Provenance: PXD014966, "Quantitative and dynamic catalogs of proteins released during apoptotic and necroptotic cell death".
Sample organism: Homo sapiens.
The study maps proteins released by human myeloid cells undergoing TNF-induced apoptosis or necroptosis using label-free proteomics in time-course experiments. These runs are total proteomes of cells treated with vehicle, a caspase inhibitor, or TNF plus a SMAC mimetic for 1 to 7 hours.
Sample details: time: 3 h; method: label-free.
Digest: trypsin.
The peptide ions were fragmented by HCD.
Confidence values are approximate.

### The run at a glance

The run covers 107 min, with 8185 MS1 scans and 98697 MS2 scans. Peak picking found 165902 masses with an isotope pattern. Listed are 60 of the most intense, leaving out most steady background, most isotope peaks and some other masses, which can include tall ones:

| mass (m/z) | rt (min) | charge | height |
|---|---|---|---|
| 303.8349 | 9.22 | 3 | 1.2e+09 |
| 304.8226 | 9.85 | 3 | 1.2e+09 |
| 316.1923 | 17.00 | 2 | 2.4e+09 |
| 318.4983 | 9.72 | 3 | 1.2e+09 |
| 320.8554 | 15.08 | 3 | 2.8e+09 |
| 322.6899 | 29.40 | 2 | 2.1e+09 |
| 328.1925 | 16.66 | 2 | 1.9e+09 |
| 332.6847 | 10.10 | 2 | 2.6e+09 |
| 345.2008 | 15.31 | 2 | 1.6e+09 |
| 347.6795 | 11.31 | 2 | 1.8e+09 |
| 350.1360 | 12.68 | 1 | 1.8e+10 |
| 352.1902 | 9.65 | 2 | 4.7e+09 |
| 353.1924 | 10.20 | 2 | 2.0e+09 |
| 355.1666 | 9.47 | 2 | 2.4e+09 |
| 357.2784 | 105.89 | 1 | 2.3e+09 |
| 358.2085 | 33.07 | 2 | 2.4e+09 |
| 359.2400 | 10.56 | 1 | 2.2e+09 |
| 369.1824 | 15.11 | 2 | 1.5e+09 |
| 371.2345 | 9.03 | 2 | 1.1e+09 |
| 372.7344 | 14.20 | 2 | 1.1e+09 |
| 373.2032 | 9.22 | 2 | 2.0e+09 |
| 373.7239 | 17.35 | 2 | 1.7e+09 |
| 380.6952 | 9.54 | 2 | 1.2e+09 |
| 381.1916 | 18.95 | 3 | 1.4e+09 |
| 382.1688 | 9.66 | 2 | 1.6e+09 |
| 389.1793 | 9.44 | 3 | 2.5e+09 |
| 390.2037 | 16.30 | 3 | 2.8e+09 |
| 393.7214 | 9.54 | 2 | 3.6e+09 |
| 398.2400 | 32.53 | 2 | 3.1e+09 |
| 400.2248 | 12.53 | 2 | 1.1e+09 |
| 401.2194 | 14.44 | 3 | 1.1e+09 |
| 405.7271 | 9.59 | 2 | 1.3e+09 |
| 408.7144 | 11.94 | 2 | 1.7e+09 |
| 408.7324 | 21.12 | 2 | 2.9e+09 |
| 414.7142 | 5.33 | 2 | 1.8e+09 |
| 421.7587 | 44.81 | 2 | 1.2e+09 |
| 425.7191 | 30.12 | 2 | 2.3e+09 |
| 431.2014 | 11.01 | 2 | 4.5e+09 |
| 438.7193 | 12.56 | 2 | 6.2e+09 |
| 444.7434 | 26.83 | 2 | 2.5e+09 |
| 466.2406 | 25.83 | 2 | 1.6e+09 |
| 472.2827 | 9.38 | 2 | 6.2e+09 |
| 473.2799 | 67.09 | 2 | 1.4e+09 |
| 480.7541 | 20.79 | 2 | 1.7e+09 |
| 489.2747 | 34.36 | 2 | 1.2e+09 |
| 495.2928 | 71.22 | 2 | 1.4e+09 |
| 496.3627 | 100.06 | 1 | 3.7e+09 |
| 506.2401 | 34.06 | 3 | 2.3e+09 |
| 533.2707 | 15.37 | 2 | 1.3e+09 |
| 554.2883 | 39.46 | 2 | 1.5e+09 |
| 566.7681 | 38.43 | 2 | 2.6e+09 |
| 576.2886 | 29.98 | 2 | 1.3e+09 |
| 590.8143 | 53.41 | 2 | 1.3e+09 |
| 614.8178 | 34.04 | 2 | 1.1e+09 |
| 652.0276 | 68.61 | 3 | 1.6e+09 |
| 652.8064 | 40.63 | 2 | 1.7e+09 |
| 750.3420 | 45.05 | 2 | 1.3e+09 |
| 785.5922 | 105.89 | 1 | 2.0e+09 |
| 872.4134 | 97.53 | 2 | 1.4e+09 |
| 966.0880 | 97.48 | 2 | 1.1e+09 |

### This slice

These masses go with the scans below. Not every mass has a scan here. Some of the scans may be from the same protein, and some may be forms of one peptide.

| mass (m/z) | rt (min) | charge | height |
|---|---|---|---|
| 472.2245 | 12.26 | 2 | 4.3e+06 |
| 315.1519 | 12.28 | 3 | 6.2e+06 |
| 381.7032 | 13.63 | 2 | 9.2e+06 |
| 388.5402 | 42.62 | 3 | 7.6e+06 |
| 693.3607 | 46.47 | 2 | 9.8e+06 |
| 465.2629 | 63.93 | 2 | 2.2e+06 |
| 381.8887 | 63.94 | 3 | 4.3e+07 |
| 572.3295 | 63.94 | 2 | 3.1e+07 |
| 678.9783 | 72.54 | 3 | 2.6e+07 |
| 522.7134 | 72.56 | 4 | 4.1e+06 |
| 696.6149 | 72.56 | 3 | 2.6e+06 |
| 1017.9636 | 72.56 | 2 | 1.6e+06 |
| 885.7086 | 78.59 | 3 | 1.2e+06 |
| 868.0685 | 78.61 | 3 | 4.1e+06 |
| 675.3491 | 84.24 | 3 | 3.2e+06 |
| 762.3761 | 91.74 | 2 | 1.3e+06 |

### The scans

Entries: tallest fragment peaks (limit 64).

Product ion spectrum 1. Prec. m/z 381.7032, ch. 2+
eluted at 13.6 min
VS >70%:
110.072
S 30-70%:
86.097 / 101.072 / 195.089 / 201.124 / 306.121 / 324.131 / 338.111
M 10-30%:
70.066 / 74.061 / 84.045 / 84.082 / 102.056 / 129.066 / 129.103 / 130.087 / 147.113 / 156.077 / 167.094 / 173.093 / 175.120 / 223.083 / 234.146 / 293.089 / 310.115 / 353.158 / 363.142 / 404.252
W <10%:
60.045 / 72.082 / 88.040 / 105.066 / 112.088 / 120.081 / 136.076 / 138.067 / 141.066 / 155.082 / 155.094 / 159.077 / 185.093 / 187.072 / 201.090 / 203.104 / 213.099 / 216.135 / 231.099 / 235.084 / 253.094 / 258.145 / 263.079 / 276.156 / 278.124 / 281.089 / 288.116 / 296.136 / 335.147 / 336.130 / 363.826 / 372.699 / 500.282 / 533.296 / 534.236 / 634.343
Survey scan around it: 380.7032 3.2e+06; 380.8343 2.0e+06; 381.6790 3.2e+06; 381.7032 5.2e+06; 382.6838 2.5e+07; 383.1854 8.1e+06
Sequence: GATEGLSK [98%]
From: Cleavage and polyadenylation specificity factor subunit 1 (CPSF1, Q10570)
Peak identities: 101.072: a2, 86.097: immonium L/I, 84.082: immonium K-NH3, 129.103: y1-H2O, 147.113: y1, 129.066: b2, 84.045: immonium E-H2O, 234.146: y2, 102.056: immonium E, 74.061: immonium T, 404.252: y4, 130.087: y1-NH3, 258.145: y5-H2O^2, 634.343: y6, 533.296: y5, 60.045: immonium S, 216.135: y2-H2O, 372.699: p-H2O^2

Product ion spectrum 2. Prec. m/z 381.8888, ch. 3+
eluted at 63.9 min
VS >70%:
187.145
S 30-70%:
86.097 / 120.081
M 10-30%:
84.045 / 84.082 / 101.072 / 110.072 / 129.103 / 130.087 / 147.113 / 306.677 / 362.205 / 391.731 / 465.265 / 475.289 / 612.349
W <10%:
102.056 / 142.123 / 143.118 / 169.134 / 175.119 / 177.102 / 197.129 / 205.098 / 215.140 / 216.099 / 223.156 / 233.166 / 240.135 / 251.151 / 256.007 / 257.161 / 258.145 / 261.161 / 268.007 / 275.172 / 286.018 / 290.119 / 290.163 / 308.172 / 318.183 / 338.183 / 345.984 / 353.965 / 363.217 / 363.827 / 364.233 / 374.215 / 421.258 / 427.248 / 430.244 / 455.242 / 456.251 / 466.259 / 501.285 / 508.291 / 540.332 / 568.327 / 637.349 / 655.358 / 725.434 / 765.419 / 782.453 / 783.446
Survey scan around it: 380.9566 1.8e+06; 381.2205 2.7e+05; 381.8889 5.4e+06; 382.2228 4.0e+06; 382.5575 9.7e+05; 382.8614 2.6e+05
Sequence: TLFGLHLSQK [99%]
From: Bifunctional purine biosynthesis protein ATIC (ATIC, P31939)
Peak identities: 187.145: a2, 86.097: immonium L/I, 120.081: immonium F, 129.103: y1-H2O, 101.072: immonium Q, 110.072: immonium H, 465.265: y8^2, 84.082: immonium K-NH3, 147.113: y1, 306.677: y5^2, 391.731: b7^2, 362.205: b3, 612.349: y5, 84.045: immonium Q-NH3, 475.289: y4, 130.087: y1-NH3, 782.453: b7, 215.140: b2, 233.166: int(LF-CO), 251.151: int(LH), 308.172: int(GLH), 205.098: int(FG), 455.242: int(FGLH), 363.217: y6^2, 223.156: int(LH-CO), 421.258: int(GLHL), 258.145: y2-NH3, 177.102: int(FG-CO), 725.434: y6, 318.183: int(LFG), 216.099: int(SQ), 261.161: int(LF), 257.161: y2-H2O, 197.129: b2-H2O, 338.183: int(HLS), 765.419: y7-NH3, 275.172: y2, 364.233: int(LHL)

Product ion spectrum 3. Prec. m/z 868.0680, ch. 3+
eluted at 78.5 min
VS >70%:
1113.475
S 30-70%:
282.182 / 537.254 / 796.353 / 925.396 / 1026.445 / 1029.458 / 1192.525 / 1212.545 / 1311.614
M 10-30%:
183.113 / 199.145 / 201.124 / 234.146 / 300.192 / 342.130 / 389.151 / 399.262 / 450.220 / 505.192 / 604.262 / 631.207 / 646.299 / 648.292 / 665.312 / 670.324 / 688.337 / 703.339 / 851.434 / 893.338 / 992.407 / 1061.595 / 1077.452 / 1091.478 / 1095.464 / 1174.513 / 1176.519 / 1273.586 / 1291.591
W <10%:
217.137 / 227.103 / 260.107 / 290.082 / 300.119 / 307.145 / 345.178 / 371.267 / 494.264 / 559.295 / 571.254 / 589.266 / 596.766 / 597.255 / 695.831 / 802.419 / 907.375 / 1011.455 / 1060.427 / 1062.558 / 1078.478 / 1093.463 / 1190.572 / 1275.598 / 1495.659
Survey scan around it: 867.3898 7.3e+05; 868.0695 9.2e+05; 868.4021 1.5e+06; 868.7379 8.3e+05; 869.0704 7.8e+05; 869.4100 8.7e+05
Sequence: VTVVC(cam)EPEDYVVVSTEMQSSESK [99%]
From: Bifunctional purine biosynthesis protein ATIC (ATIC, P31939)
Peak identities: 1113.475: y10, 1212.545: y11, 1029.458: b9, 1192.525: b10, 796.353: y7, 1026.445: y9, 925.396: y8, 537.254: y5, 282.182: b3-H2O, 1311.614: y12, 1291.591: b11, 688.337: b6, 450.220: y4, 234.146: y2, 665.312: y6, 342.130: int(PED), 1174.513: b10-H2O, 604.262: int(PEDYV), 201.124: b2, 300.192: b3, 670.324: b6-H2O, 399.262: b4, 1095.464: y10-H2O, 183.113: b2-H2O, 505.192: int(PEDY), 389.151: int(VC(cam)E), 1273.586: b11-H2O, 648.292: y6-NH3, 199.145: int(VV), 1093.463: y19-H2O^2, 260.107: int(VC(cam)), 559.295: b5, 371.267: a4, 227.103: int(EP), 345.178: y3-H2O, 290.082: int(C(cam)E), 1011.455: b9-H2O

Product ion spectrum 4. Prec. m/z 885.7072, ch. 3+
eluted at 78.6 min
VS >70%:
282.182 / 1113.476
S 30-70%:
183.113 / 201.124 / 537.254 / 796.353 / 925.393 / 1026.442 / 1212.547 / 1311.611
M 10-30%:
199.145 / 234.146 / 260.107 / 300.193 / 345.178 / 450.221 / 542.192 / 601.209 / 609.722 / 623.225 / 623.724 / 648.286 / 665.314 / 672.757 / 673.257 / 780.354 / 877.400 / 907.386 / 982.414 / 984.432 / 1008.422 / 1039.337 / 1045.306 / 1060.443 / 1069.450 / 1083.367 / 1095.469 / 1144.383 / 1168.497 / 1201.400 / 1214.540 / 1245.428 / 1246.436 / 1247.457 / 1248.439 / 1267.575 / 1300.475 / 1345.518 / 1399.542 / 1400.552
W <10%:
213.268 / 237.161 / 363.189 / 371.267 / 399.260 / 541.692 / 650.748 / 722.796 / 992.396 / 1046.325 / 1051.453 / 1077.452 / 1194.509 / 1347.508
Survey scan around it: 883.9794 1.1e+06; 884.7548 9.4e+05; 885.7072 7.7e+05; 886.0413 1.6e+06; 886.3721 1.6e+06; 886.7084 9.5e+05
Relative to scan 3, this peptide measures about 52.92 Da heavier. Shared peaks include scan 3's y5, y6, y7, y8, y9, y10, y11 and y12. Moved by the same mass: that scan's b10 to 1245.428.
Sequence: VTVVC(cam)EPEDYVVVSTEMQSSESK with an iron(III) ion in place of three protons (+52.911 Da); the site is not settled [90%]
From: Bifunctional purine biosynthesis protein ATIC (ATIC, P31939)
Peak identities: 1113.476: y10, 282.182: b3-H2O, 796.353: y7, 1212.547: y11, 925.393: y8, 1026.442: y9, 537.254: y5, 183.113: b2-H2O, 201.124: b2, 1311.611: y12, 234.146: y2, 665.314: y6, 450.221: y4, 1246.436: b10+i, 300.193: b3, 199.145: int(VV), 1245.428: b10, 648.286: y6-NH3, 907.386: y8-H2O, 1095.469: y10-H2O, 260.107: int(VC(cam)), 345.178: y3-H2O, 363.189: y3, 371.267: a4, 399.260: b4

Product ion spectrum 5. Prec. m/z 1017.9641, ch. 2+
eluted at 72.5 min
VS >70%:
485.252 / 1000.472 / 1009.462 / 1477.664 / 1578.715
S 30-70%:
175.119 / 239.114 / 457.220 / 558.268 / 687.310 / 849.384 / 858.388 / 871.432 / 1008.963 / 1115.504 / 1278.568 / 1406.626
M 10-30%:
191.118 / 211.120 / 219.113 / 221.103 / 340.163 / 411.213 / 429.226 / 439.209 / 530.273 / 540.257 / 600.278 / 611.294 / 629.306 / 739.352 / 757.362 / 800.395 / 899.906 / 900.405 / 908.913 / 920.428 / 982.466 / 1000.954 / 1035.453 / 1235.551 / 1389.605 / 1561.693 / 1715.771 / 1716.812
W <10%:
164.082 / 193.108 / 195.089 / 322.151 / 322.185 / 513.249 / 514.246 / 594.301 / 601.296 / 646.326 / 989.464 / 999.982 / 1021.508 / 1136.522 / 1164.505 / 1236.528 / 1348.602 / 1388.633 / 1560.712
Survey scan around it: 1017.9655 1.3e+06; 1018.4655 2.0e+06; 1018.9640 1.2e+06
Sequence: AFTHTAQYDEAISDYFR [99%]
From: Bifunctional purine biosynthesis protein ATIC (ATIC, P31939)
Peak identities: 1477.664: y12, 1578.715: y13, 1009.462: p-H2O^2+i, 485.252: y3, 1000.472: y8, 1278.568: y10, 239.114: int(TH), 1008.963: p-H2O^2, 1406.626: y11, 558.268: b5, 1115.504: y9, 687.310: y5, 849.384: y14-H2O^2, 858.388: y14^2, 457.220: b4, 175.119: y1, 871.432: y7, 611.294: b6-H2O, 429.226: a4, 1389.605: y11-NH3, 540.257: b5-H2O, 757.362: b7, 629.306: b6, 900.405: y15-NH3^2, 439.209: b4-H2O, 800.395: y6, 908.913: y15^2, 530.273: a5, 899.906: y15-H2O^2, 219.113: b2, 211.120: int(TH-CO), 340.163: int(THT), 1035.453: b9, 191.118: a2, 920.428: b8, 739.352: b7-H2O, 600.278: y4, 1715.771: y14, 1561.693: y13-NH3, 221.103: int(TH-H2O), 982.466: y8-H2O, 322.151: int(THT-H2O), 1560.712: y13-H2O, 1164.505: b10, 322.185: y2

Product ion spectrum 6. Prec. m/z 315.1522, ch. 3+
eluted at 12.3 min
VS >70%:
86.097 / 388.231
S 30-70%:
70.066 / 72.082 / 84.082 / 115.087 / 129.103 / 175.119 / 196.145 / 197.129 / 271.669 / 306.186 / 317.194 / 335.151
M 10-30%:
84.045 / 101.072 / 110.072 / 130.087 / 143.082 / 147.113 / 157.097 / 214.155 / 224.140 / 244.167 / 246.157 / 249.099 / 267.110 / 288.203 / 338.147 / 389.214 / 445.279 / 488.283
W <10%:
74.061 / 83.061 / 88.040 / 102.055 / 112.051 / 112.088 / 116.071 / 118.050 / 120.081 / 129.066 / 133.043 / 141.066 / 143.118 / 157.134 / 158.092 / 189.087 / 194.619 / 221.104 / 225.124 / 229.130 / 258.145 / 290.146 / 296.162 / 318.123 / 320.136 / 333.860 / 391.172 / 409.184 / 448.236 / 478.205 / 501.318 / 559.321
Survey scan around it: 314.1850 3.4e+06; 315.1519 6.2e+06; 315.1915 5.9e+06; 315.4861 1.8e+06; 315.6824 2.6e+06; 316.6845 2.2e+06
Sequence: EHAASLC(cam)R [99%]
From: COMM domain-containing protein 4 (COMMD4, Q9H0A8)
Peak identities: 86.097: immonium L/I, 175.119: y1, 335.151: y2, 84.045: immonium E-H2O, 249.099: b2-H2O, 338.147: b3, 267.110: b2, 110.072: immonium H, 158.092: y1-NH3, 320.136: b3-H2O, 448.236: y3, 112.088: immonium R-NH3, 318.123: y2-NH3, 102.055: a1, 478.205: b5-H2O, 133.043: immonium C(cam), 409.184: b4, 391.172: b4-H2O

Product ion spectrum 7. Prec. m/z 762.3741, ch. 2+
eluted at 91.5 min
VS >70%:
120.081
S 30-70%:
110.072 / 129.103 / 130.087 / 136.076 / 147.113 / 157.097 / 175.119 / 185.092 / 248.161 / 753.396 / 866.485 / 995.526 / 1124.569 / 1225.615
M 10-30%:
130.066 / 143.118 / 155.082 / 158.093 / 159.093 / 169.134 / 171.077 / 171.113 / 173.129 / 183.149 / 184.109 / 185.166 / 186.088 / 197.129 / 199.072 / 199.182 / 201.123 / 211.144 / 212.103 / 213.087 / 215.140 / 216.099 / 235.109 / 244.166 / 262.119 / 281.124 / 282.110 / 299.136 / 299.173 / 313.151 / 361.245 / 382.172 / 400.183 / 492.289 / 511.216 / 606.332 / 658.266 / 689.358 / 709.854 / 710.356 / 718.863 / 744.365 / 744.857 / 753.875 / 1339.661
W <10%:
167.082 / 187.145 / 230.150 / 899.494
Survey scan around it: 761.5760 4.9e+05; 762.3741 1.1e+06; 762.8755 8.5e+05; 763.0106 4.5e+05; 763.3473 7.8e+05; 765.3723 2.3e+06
Sequence: SPNTEEIFNMLTK [99%]
From: Transcription elongation factor SPT6 (SUPT6H, Q7KZ85)
Peak identities: 120.081: immonium F, 157.097: a2, 753.396: y6, 129.103: y1-H2O, 995.526: y8, 248.161: y2, 147.113: y1, 185.092: b2, 1225.615: y10, 130.087: y1-NH3, 866.485: y7, 1124.569: y9, 212.103: int(PN), 606.332: y5, 215.140: int(LT), 361.245: y3, 1339.661: y11, 382.172: b4-H2O, 400.183: b4, 216.099: int(NT), 718.863: y12^2, 492.289: y4, 710.356: y12-H2O^2+i, 658.266: b6, 184.109: int(PN-CO), 299.136: b3, 262.119: int(FN), 197.129: int(LT-H2O), 709.854: y12-H2O^2, 281.124: b3-H2O, 282.110: b3-NH3, 313.151: int(PNT), 511.216: b5-H2O, 167.082: b2-H2O, 187.145: int(LT-CO), 230.150: y2-H2O

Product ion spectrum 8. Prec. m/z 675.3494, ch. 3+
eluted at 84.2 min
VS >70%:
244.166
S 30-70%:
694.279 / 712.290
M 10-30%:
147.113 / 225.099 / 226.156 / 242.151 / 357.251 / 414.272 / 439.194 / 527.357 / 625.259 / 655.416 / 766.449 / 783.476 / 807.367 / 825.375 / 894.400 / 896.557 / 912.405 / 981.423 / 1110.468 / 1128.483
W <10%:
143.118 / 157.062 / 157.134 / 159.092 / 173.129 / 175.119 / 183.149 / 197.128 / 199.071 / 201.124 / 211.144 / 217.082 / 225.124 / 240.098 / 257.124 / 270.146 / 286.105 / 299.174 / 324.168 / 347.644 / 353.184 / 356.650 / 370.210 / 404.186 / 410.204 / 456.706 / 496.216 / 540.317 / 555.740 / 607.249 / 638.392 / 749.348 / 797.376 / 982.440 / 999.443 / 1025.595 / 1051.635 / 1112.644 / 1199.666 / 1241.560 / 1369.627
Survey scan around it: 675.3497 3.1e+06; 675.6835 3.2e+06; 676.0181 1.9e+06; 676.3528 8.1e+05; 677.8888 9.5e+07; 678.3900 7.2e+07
Sequence: HSVDGESLSSELQQLGLPK [99%]
From: COMM domain-containing protein 4 (COMMD4, Q9H0A8)
Peak identities: 244.166: y2, 694.279: b7-H2O, 712.290: b7, 414.272: y4, 1128.483: b11, 783.476: y7, 625.259: b6, 147.113: y1, 825.375: b8, 226.156: y2-H2O, 896.557: y8, 655.416: y6, 807.367: b8-H2O, 357.251: y3, 766.449: y7-NH3, 912.405: b9, 242.151: int(LQ), 527.357: y5, 1110.468: b11-H2O, 439.194: b4, 981.423: b10-H2O, 894.400: b9-H2O, 225.099: b2, 1241.560: b12, 217.082: int(ES), 1199.666: y11, 201.124: int(SL), 404.186: b8-H2O^2, 1112.644: y10, 555.740: b11-H2O^2, 257.124: int(QQ), 173.129: int(SL-CO), 797.376: b15-NH3^2, 347.644: b7-H2O^2, 199.071: int(ES-H2O), 370.210: int(LQQ), 638.392: y6-NH3, 456.706: b9^2, 299.174: int(QLG), 183.149: int(LP-CO), 1369.627: b13, 211.144: int(LP), 607.249: b6-H2O, 749.348: b14^2, 1025.595: y9, 324.168: b3, 496.216: b5, 356.650: b7^2, 999.443: b10

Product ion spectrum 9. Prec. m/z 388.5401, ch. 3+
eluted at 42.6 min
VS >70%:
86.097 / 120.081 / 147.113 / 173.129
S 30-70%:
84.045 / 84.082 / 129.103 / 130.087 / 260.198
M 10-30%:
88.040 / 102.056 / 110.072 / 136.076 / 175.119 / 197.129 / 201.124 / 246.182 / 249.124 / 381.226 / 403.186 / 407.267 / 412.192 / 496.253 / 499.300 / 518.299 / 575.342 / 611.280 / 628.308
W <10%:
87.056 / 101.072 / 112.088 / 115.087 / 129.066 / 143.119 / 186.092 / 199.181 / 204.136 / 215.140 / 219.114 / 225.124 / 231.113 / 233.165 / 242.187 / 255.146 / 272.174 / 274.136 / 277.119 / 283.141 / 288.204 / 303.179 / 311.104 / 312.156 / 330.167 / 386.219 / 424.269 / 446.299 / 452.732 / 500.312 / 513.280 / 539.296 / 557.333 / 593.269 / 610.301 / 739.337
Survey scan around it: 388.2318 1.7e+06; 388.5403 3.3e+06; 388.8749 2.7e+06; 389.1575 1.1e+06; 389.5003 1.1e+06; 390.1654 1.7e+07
Sequence: ELRDDQFLK [90%]
From: Transcription elongation factor SPT6 (SUPT6H, Q7KZ85)
Peak identities: 86.097: immonium L/I, 120.081: immonium F, 147.113: y1, 84.045: immonium E-H2O, 129.103: y1-H2O, 130.087: y1-NH3, 84.082: immonium K-NH3, 260.198: y2, 611.280: b5-H2O, 496.253: b4-H2O, 381.226: b3-H2O, 518.299: y4-NH3, 407.267: y3, 249.124: b4-NH3^2, 102.056: a1, 88.040: immonium D, 215.140: a2, 101.072: immonium Q, 739.337: b6-H2O, 112.088: immonium R-NH3, 242.187: y2-H2O, 225.124: b2-H2O, 204.136: y3^2, 452.732: y7-NH3^2

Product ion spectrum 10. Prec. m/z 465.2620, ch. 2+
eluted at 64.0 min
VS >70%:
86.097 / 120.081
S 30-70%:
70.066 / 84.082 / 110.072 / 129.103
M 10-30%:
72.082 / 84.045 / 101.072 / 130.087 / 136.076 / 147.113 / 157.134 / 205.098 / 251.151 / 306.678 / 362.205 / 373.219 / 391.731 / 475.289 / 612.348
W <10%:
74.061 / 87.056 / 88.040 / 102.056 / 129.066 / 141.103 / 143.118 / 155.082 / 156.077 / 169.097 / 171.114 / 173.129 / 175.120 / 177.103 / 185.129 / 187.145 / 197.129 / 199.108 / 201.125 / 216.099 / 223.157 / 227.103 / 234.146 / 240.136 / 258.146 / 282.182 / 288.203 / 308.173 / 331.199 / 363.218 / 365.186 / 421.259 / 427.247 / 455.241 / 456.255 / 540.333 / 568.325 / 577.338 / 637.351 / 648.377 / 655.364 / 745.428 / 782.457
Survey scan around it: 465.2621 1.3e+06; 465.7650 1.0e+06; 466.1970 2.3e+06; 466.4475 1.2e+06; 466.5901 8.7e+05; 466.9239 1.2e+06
Against scan 2, this peptide measures about 214.14 Da lighter. The two peak together, so the shorter may have broken off the longer in the ion source. The peaks in common include that scan's y1, y4, y5, y5^2 and y6^2. Moved by the same mass: that scan's b7 to 568.325 (b5 here).
Sequence: FGLHLSQK [99%]
From: Bifunctional purine biosynthesis protein ATIC (ATIC, P31939)
Peak identities: 86.097: immonium L/I, 120.081: immonium F, 129.103: y1-H2O, 110.072: immonium H, 84.082: immonium K-NH3, 147.113: y1, 130.087: y1-NH3, 84.045: immonium Q-NH3, 306.678: y5^2, 362.205: y3, 391.731: y7^2, 612.348: y5, 205.098: b2, 475.289: y4, 101.072: immonium Q, 251.151: int(LH), 143.118: int(GL-CO), 308.173: int(GLH), 363.218: y6^2, 427.247: a4, 455.241: b4, 177.103: a2, 782.457: y7, 568.325: b5, 258.146: y2-NH3, 173.129: int(LS-CO), 223.157: int(LH-CO), 540.333: a5, 216.099: int(SQ), 421.259: int(GLHL), 171.114: int(GL), 201.125: int(LS), 456.255: p-H2O^2, 655.364: b6, 637.351: b6-H2O

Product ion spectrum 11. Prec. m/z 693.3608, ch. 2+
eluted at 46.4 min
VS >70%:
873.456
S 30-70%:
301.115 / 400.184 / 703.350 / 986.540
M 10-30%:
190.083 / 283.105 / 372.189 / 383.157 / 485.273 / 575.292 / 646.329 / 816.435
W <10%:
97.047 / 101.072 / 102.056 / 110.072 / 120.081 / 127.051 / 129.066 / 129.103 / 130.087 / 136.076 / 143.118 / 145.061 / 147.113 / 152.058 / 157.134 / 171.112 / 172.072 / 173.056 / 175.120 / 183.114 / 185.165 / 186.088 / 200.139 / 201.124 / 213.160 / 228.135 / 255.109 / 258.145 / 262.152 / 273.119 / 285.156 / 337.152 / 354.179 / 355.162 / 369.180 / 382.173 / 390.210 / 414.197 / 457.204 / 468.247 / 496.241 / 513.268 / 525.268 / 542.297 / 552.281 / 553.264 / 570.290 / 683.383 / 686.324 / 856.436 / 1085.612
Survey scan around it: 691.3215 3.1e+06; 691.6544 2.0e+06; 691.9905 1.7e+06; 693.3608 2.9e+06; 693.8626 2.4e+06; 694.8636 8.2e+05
Sequence: N(deam)GQVIGIGAGQQSR [95%]
From: Bifunctional purine biosynthesis protein ATIC (ATIC, P31939)
Peak identities: 873.456: y9, 703.350: y7, 301.115: b3, 986.540: y10, 400.184: b4, 372.189: a4, 816.435: y8, 575.292: y5, 283.105: b3-H2O, 646.329: y6, 485.273: a5, 383.157: b4-NH3, 1085.612: y11, 175.120: y1, 101.072: immonium Q, 185.165: int(VI-CO), 513.268: b5, 173.056: b2, 570.290: b6, 213.160: int(VI), 273.119: a3, 143.118: int(IG-CO), 382.173: b4-H2O, 186.088: int(GQ), 856.436: y9-NH3, 228.135: int(QV), 686.324: y7-NH3, 262.152: y2, 552.281: b6-H2O, 542.297: a6, 390.210: y3, 145.061: a2, 200.139: int(QV-CO), 285.156: int(GQV), 553.264: b6-NH3, 171.112: int(IG), 496.241: b5-NH3, 129.066: int(GA)

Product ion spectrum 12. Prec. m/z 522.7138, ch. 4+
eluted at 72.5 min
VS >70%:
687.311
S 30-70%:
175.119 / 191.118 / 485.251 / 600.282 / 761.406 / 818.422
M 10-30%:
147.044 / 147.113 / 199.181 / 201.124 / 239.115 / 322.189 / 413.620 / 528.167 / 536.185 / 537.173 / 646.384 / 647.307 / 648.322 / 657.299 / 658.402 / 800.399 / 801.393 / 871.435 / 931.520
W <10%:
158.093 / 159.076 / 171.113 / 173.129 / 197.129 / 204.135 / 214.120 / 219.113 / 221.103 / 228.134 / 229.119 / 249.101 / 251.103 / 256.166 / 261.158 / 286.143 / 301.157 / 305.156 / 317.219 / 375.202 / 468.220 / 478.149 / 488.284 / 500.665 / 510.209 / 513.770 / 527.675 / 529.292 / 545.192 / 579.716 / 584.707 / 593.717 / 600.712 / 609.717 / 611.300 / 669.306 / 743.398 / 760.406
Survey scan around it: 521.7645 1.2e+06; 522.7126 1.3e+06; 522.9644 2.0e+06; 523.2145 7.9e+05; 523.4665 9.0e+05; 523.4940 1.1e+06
Relative to scan 5, this peptide measures about 52.91 Da heavier. The peaks in common include that scan's b2, y1, y2, y3, y4, y5, y6 and y7.
Sequence: AFTHTAQYDEAISDYFR and an iron(III) ion in place of three protons (+52.911 Da), position not fixed by the fragments [90%]
From: Bifunctional purine biosynthesis protein ATIC (ATIC, P31939)
Peak identities: 687.311: y5, 485.251: y3, 191.118: a2, 175.119: y1, 600.282: y4, 322.189: y2, 800.399: y6, 201.124: int(IS), 239.115: int(TH), 871.435: y7, 219.113: b2, 669.306: y5-H2O, 584.707: y9^2, 611.300: b6-H2O, 158.093: y1-NH3, 173.129: int(IS-CO), 468.220: y3-NH3, 221.103: int(TH-H2O)

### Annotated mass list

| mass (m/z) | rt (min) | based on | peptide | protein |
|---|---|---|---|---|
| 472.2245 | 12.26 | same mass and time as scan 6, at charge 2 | EHAASLC(cam)R | COMMD4 |
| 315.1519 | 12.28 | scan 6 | EHAASLC(cam)R | COMMD4 |
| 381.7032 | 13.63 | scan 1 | GATEGLSK | CPSF1 |
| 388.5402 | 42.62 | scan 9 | ELRDDQFLK | SUPT6H |
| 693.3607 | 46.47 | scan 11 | N(deam)GQVIGIGAGQQSR | ATIC |
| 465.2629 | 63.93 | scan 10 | FGLHLSQK | ATIC |
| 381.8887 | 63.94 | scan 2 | TLFGLHLSQK | ATIC |
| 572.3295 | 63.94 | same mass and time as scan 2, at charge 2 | TLFGLHLSQK | ATIC |
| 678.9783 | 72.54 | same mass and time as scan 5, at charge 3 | AFTHTAQYDEAISDYFR | ATIC |
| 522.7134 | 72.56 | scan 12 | AFTHTAQYDEAISDYFR with an iron(III) ion in place of three protons (+52.911 Da); the site is not settled | ATIC |
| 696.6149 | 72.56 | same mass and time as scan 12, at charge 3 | AFTHTAQYDEAISDYFR with an iron(III) ion in place of three protons (+52.911 Da); the site is not settled | ATIC |
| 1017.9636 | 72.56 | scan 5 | AFTHTAQYDEAISDYFR | ATIC |
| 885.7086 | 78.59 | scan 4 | VTVVC(cam)EPEDYVVVSTEMQSSESK with an iron(III) ion in place of three protons (+52.911 Da); the site is not settled | ATIC |
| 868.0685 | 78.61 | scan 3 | VTVVC(cam)EPEDYVVVSTEMQSSESK | ATIC |
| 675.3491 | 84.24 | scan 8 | HSVDGESLSSELQQLGLPK | COMMD4 |
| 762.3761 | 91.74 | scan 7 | SPNTEEIFNMLTK | SUPT6H |

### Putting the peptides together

- Scans 2, 3, 4, 5, 10, 11 and 12: 5 peptides of Bifunctional purine biosynthesis protein ATIC (ATIC, P31939). These scans cover residues 142-164, 178-194, 380-389 and 438-451 of its 592 residues.
- Scans 6 and 8: 2 peptides of COMM domain-containing protein 4 (COMMD4, Q9H0A8). These scans cover residues 82-108 of its 199 residues.
- Scans 7 and 9: 2 peptides of Transcription elongation factor SPT6 (SUPT6H, Q7KZ85). These scans cover residues 647-655 and 1143-1155 of its 1726 residues.